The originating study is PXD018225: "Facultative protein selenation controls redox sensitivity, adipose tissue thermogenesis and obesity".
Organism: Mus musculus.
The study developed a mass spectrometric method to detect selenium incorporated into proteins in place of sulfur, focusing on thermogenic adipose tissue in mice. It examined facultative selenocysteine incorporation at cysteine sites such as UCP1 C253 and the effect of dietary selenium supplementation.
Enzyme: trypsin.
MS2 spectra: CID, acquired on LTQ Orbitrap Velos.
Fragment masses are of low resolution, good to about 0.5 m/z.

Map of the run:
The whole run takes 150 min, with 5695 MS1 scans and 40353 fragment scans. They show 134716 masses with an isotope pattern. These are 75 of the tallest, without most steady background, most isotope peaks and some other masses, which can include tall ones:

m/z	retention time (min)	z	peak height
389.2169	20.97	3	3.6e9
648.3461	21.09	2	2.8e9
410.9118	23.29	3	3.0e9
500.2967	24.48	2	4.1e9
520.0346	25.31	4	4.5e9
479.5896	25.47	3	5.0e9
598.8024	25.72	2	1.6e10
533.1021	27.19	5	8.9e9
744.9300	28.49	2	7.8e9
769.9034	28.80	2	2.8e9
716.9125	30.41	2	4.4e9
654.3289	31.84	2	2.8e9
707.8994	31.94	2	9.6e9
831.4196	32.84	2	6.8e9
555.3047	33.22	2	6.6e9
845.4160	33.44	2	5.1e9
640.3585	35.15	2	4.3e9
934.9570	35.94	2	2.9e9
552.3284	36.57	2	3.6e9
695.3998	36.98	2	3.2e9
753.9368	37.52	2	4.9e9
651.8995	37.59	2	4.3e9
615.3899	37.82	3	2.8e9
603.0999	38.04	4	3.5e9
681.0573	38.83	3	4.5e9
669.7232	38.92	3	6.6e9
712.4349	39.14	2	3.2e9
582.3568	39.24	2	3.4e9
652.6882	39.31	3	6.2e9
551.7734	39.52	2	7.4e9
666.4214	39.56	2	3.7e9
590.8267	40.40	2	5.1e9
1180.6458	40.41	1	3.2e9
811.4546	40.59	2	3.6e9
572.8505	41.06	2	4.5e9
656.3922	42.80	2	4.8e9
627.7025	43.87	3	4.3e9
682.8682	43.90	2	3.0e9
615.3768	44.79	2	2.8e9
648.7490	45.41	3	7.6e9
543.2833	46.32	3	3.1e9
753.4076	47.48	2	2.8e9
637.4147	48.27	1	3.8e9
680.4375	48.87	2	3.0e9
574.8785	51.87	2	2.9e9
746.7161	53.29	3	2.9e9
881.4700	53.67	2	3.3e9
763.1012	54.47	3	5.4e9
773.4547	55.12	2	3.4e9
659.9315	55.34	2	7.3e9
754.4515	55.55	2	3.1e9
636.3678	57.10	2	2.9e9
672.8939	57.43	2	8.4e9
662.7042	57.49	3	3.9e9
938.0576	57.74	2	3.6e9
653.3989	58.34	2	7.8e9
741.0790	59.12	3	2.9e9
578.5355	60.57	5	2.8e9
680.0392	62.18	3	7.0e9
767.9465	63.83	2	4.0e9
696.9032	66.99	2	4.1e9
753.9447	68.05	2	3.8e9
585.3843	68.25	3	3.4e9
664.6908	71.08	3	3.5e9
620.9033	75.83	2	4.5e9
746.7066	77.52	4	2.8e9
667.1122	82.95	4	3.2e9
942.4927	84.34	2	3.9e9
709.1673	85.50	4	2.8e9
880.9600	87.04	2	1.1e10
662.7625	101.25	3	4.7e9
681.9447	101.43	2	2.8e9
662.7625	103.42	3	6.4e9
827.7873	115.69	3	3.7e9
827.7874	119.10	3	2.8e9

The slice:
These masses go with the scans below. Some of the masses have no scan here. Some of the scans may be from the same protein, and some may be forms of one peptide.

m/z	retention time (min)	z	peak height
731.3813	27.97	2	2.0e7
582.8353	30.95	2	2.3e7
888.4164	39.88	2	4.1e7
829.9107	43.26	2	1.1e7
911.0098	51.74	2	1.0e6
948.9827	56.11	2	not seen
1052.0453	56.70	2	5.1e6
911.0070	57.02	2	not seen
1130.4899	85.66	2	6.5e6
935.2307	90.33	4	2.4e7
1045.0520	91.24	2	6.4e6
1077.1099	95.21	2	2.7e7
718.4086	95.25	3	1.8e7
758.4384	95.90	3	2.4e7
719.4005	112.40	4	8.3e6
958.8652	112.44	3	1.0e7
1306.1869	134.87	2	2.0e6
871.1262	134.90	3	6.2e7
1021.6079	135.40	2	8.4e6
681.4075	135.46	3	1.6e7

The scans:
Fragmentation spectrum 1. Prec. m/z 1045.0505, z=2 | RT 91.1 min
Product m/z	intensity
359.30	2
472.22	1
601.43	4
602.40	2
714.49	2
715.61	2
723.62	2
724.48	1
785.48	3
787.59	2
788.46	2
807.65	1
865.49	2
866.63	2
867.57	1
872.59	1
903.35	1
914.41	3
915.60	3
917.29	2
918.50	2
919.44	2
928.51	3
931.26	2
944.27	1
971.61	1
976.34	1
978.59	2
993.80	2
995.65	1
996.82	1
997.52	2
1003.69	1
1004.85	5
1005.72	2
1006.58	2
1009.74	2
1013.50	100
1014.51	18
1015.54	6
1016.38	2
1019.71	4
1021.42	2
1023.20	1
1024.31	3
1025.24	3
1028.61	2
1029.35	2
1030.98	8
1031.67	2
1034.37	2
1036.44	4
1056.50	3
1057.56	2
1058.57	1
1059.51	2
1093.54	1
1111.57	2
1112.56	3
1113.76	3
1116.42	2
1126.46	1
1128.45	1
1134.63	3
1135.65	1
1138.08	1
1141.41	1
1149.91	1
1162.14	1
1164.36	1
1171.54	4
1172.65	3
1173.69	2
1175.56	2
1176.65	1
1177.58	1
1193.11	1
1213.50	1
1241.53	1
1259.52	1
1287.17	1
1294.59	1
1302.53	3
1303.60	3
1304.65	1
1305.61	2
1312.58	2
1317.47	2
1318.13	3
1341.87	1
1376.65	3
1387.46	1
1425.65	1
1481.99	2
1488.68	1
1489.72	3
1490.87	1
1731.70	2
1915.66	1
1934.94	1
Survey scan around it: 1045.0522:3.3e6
Peaks accounted for: [(787.59, "y7"), (785.48, "b5"), (914.41, "b6"), (1171.54, "b8"), (1302.53, "b9"), (1024.31, "b7-H2O"), (1172.65, "b8 isotope"), (1303.60, "b9 isotope")]
Interpretation: (tmt)-EIEIAEQEMPALM(ox)ALR (strong, 90%)
Protein: Putative adenosylhomocysteinase 3 (Ahcyl2, Q68FL4)

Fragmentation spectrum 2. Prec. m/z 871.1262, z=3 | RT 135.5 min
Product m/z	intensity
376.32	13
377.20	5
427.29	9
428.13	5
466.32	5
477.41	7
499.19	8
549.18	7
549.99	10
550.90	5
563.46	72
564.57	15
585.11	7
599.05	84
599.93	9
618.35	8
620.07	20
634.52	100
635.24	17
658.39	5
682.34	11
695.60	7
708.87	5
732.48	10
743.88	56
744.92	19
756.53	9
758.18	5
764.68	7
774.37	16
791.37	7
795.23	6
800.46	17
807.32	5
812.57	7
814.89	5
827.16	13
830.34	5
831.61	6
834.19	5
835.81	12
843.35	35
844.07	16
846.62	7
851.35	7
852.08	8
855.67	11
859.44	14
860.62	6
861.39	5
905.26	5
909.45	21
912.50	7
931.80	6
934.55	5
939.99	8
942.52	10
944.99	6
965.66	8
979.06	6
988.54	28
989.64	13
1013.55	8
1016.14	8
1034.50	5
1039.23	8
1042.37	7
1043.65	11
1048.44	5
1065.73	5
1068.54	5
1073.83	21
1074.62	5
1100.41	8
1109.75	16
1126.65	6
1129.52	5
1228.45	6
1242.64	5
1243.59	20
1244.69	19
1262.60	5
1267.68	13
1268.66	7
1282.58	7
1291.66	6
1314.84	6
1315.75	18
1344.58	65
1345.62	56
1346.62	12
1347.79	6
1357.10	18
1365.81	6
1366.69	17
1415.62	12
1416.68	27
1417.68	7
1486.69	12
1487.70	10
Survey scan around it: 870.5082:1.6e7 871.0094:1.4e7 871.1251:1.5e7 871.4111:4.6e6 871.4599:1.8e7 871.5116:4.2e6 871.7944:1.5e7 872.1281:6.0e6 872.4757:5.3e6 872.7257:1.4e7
Peaks accounted for: [(466.32, "y4"), (682.34, "y6"), (795.23, "y7"), (942.52, "y8"), (1013.55, "y9"), (1100.41, "y10"), (1344.58, "y12"), (1415.62, "y13"), (1486.69, "y14"), (743.88, "y14++"), (812.57, "y15++"), (618.35, "b3"), (859.44, "b5"), (988.54, "b6"), (563.46, "b7++"), (599.05, "b8++"), (1267.68, "b9"), (634.52, "b9++"), (756.53, "b11++"), (835.81, "b13++"), (909.45, "b14++"), (965.66, "b15++"), (1016.14, "b16++"), (1073.83, "b17++"), (860.62, "b5 isotope"), (989.64, "b6 isotope"), (1268.66, "b9 isotope"), (1345.62, "y12 isotope"), (1487.70, "y14 isotope")]
Interpretation: (tmt)-LQFLQEHAAPFSAFLTDSFGR (very strong, 99%)
Protein: Molybdenum cofactor biosynthesis protein 1 (Mocs1, Q5RKZ7)

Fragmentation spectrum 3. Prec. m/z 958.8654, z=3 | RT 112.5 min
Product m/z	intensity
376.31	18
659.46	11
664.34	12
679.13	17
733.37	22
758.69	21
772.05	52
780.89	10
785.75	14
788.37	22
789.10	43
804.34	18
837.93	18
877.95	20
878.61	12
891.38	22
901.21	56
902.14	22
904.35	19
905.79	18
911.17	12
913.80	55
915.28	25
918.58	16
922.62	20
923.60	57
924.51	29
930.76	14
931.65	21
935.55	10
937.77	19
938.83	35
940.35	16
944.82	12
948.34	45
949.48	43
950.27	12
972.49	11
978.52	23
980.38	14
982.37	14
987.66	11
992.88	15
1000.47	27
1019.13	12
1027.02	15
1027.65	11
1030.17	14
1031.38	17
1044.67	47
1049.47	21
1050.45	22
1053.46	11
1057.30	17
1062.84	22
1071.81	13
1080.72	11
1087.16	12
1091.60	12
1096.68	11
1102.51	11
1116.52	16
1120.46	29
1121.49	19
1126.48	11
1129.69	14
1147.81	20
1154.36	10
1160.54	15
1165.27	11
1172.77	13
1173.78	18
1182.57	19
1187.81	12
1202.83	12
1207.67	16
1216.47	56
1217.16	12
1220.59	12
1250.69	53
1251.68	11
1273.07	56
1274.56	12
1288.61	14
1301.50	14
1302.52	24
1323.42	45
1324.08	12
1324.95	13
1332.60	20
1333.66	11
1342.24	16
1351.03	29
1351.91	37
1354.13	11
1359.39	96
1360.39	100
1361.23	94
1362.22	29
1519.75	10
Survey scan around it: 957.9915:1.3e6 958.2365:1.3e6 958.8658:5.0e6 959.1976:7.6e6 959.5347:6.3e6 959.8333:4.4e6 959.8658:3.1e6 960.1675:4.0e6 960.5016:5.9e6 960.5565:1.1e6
Peaks accounted for: [(376.31, "y1"), (733.37, "y3"), (804.34, "y4"), (891.38, "y5"), (978.52, "y6"), (1049.47, "y7"), (1120.46, "y8"), (1332.60, "y10"), (837.93, "y13++"), (987.66, "y16++"), (1172.77, "y19++"), (1216.47, "y20++"), (1273.07, "y21++"), (659.46, "b4"), (788.37, "b5"), (901.21, "b6"), (1000.47, "b7"), (772.05, "b12++"), (877.95, "b14++"), (913.80, "b15++"), (1071.81, "b19++"), (1031.38, "y7-H2O"), (1182.57, "b9-H2O"), (902.14, "b6 isotope"), (1121.49, "y8 isotope"), (1333.66, "y10 isotope")]
Interpretation: (tmt)-TLSQELVSLRGELVAASSAC(nem)EK(tmt) (very strong, 99%)
Protein: Microtubule-associated tumor suppressor 1 homolog (Mtus1, Q5HZI1)

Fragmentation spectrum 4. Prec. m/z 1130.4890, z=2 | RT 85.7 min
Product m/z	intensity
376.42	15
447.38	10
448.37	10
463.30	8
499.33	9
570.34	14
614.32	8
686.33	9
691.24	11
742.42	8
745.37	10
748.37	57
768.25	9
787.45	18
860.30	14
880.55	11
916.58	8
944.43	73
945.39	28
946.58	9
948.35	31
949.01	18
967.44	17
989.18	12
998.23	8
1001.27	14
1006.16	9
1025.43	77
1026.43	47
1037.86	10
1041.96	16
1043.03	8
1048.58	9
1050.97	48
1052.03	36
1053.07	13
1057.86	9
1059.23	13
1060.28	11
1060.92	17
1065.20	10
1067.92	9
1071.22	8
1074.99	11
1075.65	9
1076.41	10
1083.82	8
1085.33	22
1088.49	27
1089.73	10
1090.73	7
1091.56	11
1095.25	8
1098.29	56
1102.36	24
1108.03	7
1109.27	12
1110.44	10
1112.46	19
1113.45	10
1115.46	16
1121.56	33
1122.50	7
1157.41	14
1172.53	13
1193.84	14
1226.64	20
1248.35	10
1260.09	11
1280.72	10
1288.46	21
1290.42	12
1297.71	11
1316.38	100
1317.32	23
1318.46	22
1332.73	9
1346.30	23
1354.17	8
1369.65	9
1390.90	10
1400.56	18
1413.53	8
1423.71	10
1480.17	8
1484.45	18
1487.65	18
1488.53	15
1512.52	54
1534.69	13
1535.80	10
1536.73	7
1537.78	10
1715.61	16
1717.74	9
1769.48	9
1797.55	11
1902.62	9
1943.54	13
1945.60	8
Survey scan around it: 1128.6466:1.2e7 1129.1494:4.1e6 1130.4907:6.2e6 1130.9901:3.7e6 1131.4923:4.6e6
Peaks accounted for: [(463.30, "y2"), (691.24, "y3"), (748.37, "y4"), (944.43, "y6"), (1172.53, "y7"), (1400.56, "y8"), (1487.65, "y9"), (1715.61, "y10"), (860.30, "b4"), (1088.49, "b5"), (1316.38, "b6"), (1413.53, "b7"), (1512.52, "b8"), (1797.55, "b10"), (1288.46, "a6"), (1121.56, "precursor-H2O++"), (945.39, "y6 isotope"), (1317.32, "b6 isotope"), (1488.53, "y9 isotope")]
Interpretation: (tmt)-SC(nem)C(nem)SC(nem)C(nem)PVGC(nem)SK(tmt) (very strong, 99%)
Protein: Metallothionein-1 (Mt1, P02802)

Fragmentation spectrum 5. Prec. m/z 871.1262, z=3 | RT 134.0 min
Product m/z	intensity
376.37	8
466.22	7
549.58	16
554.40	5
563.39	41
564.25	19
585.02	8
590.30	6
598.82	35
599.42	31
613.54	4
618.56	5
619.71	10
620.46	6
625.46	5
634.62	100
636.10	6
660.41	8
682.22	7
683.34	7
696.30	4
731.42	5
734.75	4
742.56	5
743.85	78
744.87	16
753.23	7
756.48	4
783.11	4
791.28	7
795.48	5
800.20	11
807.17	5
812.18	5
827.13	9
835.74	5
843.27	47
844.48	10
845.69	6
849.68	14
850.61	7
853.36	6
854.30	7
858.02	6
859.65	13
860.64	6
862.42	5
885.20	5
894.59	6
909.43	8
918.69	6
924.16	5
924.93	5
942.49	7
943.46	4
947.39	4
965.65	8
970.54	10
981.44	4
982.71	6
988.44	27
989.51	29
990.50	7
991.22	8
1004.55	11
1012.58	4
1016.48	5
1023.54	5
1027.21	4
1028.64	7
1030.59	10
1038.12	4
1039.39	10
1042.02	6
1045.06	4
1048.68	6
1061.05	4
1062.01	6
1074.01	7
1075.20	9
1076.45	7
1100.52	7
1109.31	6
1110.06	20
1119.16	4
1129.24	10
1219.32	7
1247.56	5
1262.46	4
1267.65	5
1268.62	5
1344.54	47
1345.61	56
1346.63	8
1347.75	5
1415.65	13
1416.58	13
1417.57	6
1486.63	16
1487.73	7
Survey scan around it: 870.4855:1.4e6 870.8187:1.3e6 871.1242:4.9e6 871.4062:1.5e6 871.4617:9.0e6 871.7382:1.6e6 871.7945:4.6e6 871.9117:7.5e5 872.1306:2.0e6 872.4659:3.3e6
Same precursor as scan 2, but 2 min earlier. Recurring here: that scan's y4, y6, y8, y10, y12, y13, y14 and y14++.
Peaks accounted for: [(466.22, "y4"), (682.22, "y6"), (942.49, "y8"), (1100.52, "y10"), (1247.56, "y11"), (1344.54, "y12"), (1415.65, "y13"), (1486.63, "y14"), (743.85, "y14++"), (731.42, "b4"), (988.44, "b6"), (563.39, "b7++"), (598.82, "b8++"), (1267.65, "b9"), (634.62, "b9++"), (756.48, "b11++"), (800.20, "b12++"), (965.65, "b15++"), (970.54, "b6-H2O"), (590.30, "a3"), (943.46, "y8 isotope"), (1268.62, "b9 isotope"), (1416.58, "y13 isotope"), (1487.73, "y14 isotope")]
Interpretation: (tmt)-LQFLQEHAAPFSAFLTDSFGR (very strong, 99%)
Protein: Molybdenum cofactor biosynthesis protein 1 (Mocs1, Q5RKZ7)

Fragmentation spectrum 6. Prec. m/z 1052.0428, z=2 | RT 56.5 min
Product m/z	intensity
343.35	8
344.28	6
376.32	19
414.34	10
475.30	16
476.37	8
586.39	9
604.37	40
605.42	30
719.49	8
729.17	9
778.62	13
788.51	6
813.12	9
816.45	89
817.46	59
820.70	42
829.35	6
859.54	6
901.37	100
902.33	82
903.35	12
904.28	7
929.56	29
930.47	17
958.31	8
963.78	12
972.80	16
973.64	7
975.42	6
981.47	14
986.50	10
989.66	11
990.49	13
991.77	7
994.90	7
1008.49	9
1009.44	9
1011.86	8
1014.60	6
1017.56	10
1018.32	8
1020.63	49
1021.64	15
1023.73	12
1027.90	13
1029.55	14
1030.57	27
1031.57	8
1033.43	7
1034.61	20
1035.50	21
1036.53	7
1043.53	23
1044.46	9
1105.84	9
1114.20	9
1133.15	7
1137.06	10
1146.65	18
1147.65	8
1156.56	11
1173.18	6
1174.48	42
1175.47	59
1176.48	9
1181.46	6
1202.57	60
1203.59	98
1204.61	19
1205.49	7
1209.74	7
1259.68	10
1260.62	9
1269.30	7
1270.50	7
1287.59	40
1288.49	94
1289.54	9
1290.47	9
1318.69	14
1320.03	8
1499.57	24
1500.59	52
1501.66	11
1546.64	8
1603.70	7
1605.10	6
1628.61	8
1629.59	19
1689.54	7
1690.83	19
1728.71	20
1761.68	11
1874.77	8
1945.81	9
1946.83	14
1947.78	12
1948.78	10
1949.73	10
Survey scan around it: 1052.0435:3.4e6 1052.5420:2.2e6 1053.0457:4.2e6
Peaks accounted for: [(376.32, "y1"), (475.30, "y2"), (604.37, "y3"), (719.49, "y4"), (816.45, "y5"), (929.56, "y6"), (1202.57, "y9"), (343.35, "b1"), (414.34, "b2"), (901.37, "b6"), (958.31, "b7"), (1174.48, "b9"), (1287.59, "b10"), (1499.57, "b12"), (1628.61, "b13"), (586.39, "y3-H2O"), (1156.56, "b9-H2O"), (817.46, "y5 isotope"), (930.47, "y6 isotope")]
Interpretation: (tmt)-LASGC(nem)DGSEIPDEVK(tmt) (very strong, 99%)
Protein: STE20/SPS1-related proline-alanine-rich protein kinase (Stk39, Q9Z1W9)

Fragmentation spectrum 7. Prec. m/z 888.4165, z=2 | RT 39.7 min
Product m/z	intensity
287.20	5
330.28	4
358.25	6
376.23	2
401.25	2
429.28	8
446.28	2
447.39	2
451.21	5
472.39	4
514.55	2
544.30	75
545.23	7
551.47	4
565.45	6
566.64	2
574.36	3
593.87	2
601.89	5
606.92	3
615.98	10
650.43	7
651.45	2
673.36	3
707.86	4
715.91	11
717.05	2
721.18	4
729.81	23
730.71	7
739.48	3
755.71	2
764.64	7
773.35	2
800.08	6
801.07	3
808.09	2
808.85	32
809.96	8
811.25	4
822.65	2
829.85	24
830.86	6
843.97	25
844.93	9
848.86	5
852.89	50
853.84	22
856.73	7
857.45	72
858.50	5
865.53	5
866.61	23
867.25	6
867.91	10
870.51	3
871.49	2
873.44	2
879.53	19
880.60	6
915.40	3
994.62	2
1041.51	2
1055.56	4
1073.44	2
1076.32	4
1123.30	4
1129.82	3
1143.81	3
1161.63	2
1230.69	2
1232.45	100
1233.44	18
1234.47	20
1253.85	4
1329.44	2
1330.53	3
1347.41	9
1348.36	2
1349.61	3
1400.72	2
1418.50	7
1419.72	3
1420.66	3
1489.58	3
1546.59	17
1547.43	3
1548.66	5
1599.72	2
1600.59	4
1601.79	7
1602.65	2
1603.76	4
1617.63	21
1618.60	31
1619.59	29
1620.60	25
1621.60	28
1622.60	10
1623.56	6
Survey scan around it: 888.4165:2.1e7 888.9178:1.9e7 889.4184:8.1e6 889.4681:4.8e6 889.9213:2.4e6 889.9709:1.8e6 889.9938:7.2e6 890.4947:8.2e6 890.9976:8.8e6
Peaks accounted for: [(1232.45, "y6"), (1347.41, "y7"), (1418.50, "y8"), (1489.58, "y9"), (287.20, "b1"), (358.25, "b2"), (429.28, "b3"), (544.30, "b4"), (1230.69, "b7"), (615.98, "b7++"), (729.81, "b8++"), (843.97, "b9++"), (1329.44, "y7-H2O"), (1330.53, "y7-NH3"), (330.28, "a2"), (401.25, "a3"), (879.53, "precursor-H2O++"), (545.23, "b4 isotope"), (1233.44, "y6 isotope"), (1348.36, "y7 isotope")]
Interpretation: (tmt)-GAADK(tmt)C(nem)TC(nem)C(nem)A (very strong, 99%)
Protein: Metallothionein-1 (Mt1, P02802)

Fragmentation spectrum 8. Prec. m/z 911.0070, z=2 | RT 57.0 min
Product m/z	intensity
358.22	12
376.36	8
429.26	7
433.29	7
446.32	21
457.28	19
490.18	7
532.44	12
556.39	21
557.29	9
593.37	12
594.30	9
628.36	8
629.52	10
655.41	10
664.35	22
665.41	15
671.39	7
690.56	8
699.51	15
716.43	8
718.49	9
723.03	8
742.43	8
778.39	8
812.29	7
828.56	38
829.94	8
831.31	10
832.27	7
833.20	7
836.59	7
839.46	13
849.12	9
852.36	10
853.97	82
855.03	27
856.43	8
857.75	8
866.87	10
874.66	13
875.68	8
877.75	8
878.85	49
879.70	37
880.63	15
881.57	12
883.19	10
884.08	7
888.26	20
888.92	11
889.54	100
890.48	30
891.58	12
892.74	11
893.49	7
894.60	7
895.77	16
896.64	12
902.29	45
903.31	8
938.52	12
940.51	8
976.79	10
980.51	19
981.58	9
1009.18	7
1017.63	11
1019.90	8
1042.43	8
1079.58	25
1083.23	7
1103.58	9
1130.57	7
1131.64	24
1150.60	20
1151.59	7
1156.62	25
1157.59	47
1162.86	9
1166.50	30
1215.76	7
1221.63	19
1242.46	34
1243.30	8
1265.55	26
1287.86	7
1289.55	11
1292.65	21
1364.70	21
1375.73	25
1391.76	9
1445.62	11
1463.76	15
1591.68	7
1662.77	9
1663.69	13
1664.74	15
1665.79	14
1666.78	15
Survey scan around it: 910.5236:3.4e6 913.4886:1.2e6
Peaks accounted for: [(376.36, "y1"), (433.29, "y2"), (532.44, "y3"), (718.49, "y5"), (938.52, "y7"), (1166.50, "y8"), (1265.55, "y9"), (1364.70, "y10"), (1463.76, "y11"), (358.22, "b1"), (457.28, "b2"), (556.39, "b3"), (655.41, "b4"), (940.51, "b6"), (1103.58, "b7"), (1289.55, "b9"), (1445.62, "b11"), (429.26, "a2"), (902.29, "precursor-H2O++"), (557.29, "b3 isotope")]
Interpretation: (tmt)-QVVVC(nem)GYGEVGK(tmt) (very strong, 99%)
Protein: Putative adenosylhomocysteinase 3 (Ahcyl2, Q68FL4) (or a close relative)

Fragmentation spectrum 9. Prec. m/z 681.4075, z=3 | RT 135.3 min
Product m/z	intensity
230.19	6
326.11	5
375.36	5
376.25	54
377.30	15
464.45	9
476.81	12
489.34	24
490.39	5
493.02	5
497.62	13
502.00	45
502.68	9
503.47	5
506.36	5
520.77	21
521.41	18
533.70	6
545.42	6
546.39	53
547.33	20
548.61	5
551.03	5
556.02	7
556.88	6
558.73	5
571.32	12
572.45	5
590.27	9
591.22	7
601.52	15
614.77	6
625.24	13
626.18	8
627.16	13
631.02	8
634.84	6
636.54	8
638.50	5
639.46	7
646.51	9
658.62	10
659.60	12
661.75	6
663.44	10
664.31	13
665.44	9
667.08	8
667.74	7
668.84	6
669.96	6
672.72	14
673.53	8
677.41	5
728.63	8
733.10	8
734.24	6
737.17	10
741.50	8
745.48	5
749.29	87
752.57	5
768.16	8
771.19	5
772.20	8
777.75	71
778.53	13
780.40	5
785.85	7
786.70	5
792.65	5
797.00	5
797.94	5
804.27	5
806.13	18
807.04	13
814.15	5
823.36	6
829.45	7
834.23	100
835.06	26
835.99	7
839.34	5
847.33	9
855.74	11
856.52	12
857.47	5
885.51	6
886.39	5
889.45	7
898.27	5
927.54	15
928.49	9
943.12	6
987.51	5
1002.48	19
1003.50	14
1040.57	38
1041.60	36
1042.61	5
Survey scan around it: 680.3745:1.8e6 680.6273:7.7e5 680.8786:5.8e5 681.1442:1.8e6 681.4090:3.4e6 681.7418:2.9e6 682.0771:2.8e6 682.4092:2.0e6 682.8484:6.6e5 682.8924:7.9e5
Peaks accounted for: [(376.25, "y1"), (489.34, "y2"), (546.39, "y3"), (677.41, "y4"), (1002.48, "y7"), (502.00, "y7++"), (571.32, "b3"), (927.54, "b6"), (1040.57, "b7"), (520.77, "b7++"), (627.16, "b9++"), (749.29, "b11++"), (777.75, "b12++"), (834.23, "b13++"), (377.30, "y1 isotope"), (490.39, "y2 isotope"), (547.33, "y3 isotope"), (572.45, "b3 isotope"), (928.49, "b6 isotope"), (1003.50, "y7 isotope")]
Interpretation: (tmt)-EVIIDQLPDLMGLK(tmt) (very strong, 99%)
Protein: Low-density lipoprotein receptor-related protein 6 (Lrp6, O88572)

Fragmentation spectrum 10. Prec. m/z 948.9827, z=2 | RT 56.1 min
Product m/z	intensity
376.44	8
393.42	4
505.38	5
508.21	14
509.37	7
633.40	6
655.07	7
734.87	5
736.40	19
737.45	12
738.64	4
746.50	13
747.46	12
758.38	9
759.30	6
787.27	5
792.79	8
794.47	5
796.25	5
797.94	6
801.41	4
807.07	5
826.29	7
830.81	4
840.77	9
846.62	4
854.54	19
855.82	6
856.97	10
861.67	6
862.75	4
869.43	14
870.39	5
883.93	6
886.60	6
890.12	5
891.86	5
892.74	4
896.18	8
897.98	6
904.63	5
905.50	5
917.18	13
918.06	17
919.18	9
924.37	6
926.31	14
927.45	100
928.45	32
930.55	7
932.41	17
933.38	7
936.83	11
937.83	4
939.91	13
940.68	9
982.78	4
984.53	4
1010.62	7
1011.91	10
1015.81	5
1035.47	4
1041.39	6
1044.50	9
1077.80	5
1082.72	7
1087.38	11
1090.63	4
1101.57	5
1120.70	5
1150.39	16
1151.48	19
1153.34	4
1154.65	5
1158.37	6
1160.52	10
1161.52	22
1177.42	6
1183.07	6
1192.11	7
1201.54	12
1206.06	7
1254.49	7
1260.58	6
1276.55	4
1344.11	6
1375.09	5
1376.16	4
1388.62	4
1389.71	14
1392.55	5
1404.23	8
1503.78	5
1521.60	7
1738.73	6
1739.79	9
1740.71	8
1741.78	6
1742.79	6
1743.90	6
Peaks accounted for: [(505.38, "y2"), (633.40, "y3"), (746.50, "y4"), (1160.52, "y7"), (1388.62, "y9"), (508.21, "b2"), (736.40, "b4"), (1035.47, "b6"), (1150.39, "b7")]
Interpretation: (tmt)-YDLDAC(nem)DIQEK(tmt) picked at isotope +1 (strong, 85%); alternatively something else (very weak, 15%)
Protein: Cyclin-G-associated kinase (Gak, Q99KY4)

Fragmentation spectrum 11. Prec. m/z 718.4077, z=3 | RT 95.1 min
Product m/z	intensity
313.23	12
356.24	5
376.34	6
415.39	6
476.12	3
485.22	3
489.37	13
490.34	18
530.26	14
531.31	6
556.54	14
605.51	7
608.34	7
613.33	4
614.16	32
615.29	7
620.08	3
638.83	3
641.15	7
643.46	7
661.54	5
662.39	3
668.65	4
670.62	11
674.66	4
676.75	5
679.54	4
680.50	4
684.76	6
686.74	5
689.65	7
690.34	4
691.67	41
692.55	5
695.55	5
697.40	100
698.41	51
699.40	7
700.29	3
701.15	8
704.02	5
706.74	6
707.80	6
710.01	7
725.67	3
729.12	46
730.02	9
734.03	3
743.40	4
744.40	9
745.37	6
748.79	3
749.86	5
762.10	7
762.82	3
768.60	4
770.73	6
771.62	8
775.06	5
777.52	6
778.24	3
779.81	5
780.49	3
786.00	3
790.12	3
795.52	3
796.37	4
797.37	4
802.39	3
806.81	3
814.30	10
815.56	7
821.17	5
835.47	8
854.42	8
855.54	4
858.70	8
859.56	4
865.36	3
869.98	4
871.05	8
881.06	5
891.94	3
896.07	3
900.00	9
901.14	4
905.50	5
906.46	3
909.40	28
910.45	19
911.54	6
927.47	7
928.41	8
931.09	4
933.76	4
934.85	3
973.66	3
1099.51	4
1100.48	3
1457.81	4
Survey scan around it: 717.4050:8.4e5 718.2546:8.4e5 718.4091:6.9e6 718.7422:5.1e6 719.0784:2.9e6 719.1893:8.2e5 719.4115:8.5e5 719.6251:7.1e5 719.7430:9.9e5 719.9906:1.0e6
Peaks accounted for: [(697.40, "y6"), (556.54, "y8++"), (670.62, "y10++"), (900.00, "y14++"), (356.24, "b3"), (485.22, "b4"), (814.30, "b7"), (927.47, "b8"), (1099.51, "b10"), (729.12, "b11++"), (909.40, "b8-H2O"), (614.16, "b5 or y9++"), (698.41, "y6 isotope"), (910.45, "b8-H2O isotope"), (1100.48, "b10 isotope")]
Interpretation: (ac)-AELEEVTLDGK(tmt)PLQALR (very strong, 99%)
Protein: Apoptotic chromatin condensation inducer in the nucleus (Acin1, Q9JIX8)

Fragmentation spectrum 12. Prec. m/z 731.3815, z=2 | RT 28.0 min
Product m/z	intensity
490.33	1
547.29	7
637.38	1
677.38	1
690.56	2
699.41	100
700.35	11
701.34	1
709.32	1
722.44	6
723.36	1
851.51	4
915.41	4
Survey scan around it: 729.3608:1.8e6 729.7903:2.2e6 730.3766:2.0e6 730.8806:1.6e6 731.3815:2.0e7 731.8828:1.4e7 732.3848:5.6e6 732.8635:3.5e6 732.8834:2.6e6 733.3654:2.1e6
Peaks accounted for: [(490.33, "y3"), (915.41, "y6"), (547.29, "b3"), (722.44, "precursor-H2O++")]
Interpretation: (tmt)-TTDMM(ox)FGGK(tmt) (weak, 50%); alternatively (tmt)-TTDM(ox)MFGGK(tmt) (weak, 40%)
Protein: Putative adenosylhomocysteinase 3 (Ahcyl2, Q68FL4)

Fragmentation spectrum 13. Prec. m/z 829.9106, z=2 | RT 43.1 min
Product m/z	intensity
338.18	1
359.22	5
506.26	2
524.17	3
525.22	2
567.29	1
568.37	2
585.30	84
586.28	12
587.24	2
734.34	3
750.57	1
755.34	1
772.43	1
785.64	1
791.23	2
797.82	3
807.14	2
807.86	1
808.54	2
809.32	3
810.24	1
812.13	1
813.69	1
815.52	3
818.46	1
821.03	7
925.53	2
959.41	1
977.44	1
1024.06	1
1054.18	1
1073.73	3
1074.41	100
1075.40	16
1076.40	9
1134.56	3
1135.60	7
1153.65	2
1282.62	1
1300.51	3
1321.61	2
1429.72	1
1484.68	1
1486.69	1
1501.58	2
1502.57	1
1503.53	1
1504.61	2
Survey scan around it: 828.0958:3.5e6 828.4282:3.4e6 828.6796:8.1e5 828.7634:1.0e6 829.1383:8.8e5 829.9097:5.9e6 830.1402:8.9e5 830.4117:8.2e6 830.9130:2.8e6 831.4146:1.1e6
Peaks accounted for: [(585.30, "y5"), (506.26, "b2"), (734.34, "b3"), (791.23, "b4"), (959.41, "b6"), (1074.41, "b7"), (1484.68, "b11"), (1135.60, "y10-H2O"), (821.03, "precursor-H2O++"), (586.28, "y5 isotope"), (1075.40, "b7 isotope")]
Interpretation: (tmt)-EFC(nem)GPADPEIAR (very strong, 99%)
Protein: Nucleoside diphosphate kinase homolog 7 (Nme7, Q9QXL8)

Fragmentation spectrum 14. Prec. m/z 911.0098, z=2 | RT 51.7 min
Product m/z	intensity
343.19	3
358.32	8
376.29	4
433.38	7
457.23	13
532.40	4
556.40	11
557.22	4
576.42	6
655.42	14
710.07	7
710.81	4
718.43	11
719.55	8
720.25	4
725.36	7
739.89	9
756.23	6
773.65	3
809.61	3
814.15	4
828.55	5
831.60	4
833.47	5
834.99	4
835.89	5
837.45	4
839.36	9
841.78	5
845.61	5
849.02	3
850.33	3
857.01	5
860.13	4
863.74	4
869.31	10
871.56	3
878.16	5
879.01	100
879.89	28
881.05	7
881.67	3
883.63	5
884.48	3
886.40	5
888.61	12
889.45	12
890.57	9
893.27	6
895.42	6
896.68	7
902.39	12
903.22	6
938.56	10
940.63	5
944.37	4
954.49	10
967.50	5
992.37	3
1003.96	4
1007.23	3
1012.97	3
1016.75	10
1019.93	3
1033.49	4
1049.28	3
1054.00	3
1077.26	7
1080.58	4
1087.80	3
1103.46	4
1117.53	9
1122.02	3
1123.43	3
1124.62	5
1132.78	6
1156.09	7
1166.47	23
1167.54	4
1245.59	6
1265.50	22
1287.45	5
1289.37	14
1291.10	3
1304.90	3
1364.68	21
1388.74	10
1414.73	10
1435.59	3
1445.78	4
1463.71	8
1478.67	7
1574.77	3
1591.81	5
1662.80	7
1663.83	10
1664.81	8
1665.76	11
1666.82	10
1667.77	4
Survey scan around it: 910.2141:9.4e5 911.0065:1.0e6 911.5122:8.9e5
Same precursor as scan 8, but 5 min earlier. The peaks in common include scan 8's y2, y3, y5, y7, y8, y9, y10 and y11.
Peaks accounted for: [(376.29, "y1"), (433.38, "y2"), (532.40, "y3"), (718.43, "y5"), (938.56, "y7"), (1166.47, "y8"), (1265.50, "y9"), (1364.68, "y10"), (1463.71, "y11"), (457.23, "b2"), (556.40, "b3"), (655.42, "b4"), (883.63, "b5"), (940.63, "b6"), (1103.46, "b7"), (1388.74, "b10"), (358.32, "b1 or y1-H2O"), (557.22, "b3 isotope"), (884.48, "b5 isotope"), (1167.54, "y8 isotope")]
Interpretation: (tmt)-QVVVC(nem)GYGEVGK(tmt) (very strong, 99%)
Protein: Putative adenosylhomocysteinase 3 (Ahcyl2, Q68FL4) (or a close relative)

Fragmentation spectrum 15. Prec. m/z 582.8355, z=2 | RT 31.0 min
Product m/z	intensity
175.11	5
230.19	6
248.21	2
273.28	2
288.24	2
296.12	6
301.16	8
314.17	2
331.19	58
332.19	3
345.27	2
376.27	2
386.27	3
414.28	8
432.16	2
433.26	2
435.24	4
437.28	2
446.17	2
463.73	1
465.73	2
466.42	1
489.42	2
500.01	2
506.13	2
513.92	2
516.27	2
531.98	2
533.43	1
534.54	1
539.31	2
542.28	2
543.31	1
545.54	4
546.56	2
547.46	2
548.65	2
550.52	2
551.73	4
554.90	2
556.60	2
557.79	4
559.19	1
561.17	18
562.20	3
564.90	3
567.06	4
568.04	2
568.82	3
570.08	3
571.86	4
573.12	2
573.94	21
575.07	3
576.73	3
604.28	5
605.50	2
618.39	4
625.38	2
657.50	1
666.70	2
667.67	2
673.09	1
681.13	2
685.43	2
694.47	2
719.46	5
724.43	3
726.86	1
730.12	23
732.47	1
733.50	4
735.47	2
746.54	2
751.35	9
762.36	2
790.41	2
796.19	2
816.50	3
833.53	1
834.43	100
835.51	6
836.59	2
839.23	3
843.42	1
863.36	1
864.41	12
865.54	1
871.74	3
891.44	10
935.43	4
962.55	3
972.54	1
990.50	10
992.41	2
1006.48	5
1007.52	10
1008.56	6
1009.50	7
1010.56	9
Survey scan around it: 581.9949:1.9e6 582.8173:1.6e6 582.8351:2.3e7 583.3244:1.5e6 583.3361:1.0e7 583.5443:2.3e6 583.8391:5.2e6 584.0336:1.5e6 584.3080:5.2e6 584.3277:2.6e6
Peaks accounted for: [(175.11, "y1"), (331.19, "y3"), (446.17, "y4"), (604.28, "y6"), (751.35, "y7"), (864.41, "y8"), (301.16, "b1"), (414.28, "b2"), (561.17, "b3"), (618.39, "b4"), (719.46, "b5"), (834.43, "b6"), (891.44, "b7"), (990.50, "b8"), (314.17, "y3-NH3"), (816.50, "b6-H2O"), (273.28, "a1"), (386.27, "a2"), (962.55, "a8"), (573.94, "precursor-H2O++"), (562.20, "b3 isotope"), (835.51, "b6 isotope"), (865.54, "y8 isotope")]
Interpretation: (tmt)-ALFGTDGVR (very strong, 99%)
Protein: Nucleoside diphosphate kinase homolog 7 (Nme7, Q9QXL8)

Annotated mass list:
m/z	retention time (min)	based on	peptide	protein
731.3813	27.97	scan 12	(tmt)-TTDMM(ox)FGGK(tmt) (site uncertain)	Ahcyl2
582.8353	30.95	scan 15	(tmt)-ALFGTDGVR	Nme7
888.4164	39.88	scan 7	(tmt)-GAADK(tmt)C(nem)TC(nem)C(nem)A	Mt1
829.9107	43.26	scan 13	(tmt)-EFC(nem)GPADPEIAR	Nme7
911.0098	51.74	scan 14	(tmt)-QVVVC(nem)GYGEVGK(tmt)	Ahcyl2 (or a close relative)
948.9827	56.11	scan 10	(tmt)-YDLDAC(nem)DIQEK(tmt) picked at isotope +1	Gak
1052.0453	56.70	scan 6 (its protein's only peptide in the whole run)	(tmt)-LASGC(nem)DGSEIPDEVK(tmt)	Stk39 (rests on one peptide)
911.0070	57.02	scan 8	(tmt)-QVVVC(nem)GYGEVGK(tmt)	Ahcyl2 (or a close relative)
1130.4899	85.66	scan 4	(tmt)-SC(nem)C(nem)SC(nem)C(nem)PVGC(nem)SK(tmt)	Mt1
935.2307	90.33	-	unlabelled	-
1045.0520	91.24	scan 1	(tmt)-EIEIAEQEMPALM(ox)ALR	Ahcyl2
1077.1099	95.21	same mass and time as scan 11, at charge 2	(ac)-AELEEVTLDGK(tmt)PLQALR	Acin1
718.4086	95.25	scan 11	(ac)-AELEEVTLDGK(tmt)PLQALR	Acin1
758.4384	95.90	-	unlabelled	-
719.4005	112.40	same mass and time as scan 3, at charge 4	(tmt)-TLSQELVSLRGELVAASSAC(nem)EK(tmt)	Mtus1
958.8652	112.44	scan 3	(tmt)-TLSQELVSLRGELVAASSAC(nem)EK(tmt)	Mtus1
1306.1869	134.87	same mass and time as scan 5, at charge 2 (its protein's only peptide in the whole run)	(tmt)-LQFLQEHAAPFSAFLTDSFGR	Mocs1 (rests on one peptide)
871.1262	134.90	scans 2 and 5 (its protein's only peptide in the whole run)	(tmt)-LQFLQEHAAPFSAFLTDSFGR	Mocs1 (rests on one peptide)
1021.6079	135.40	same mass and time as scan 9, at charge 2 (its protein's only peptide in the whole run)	(tmt)-EVIIDQLPDLMGLK(tmt)	Lrp6 (rests on one peptide)
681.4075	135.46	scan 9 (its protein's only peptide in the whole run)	(tmt)-EVIIDQLPDLMGLK(tmt)	Lrp6 (rests on one peptide)

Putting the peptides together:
- Scans 1, 8, 12 and 14: 3 peptides of Putative adenosylhomocysteinase 3 (Ahcyl2, Q68FL4). These scans cover residues 202-217 and 387-407 of its 613 residues. 1 of the peptides could also come from a close relative.
- Scans 4 and 7: 2 peptides of Metallothionein-1 (Mt1, P02802). These scans cover residues 32-43 and 52-61 of its 61 residues.
- Scans 13 and 15: 2 peptides of Nucleoside diphosphate kinase homolog 7 (Nme7, Q9QXL8). These scans cover residues 213-221 and 342-353 of its 395 residues.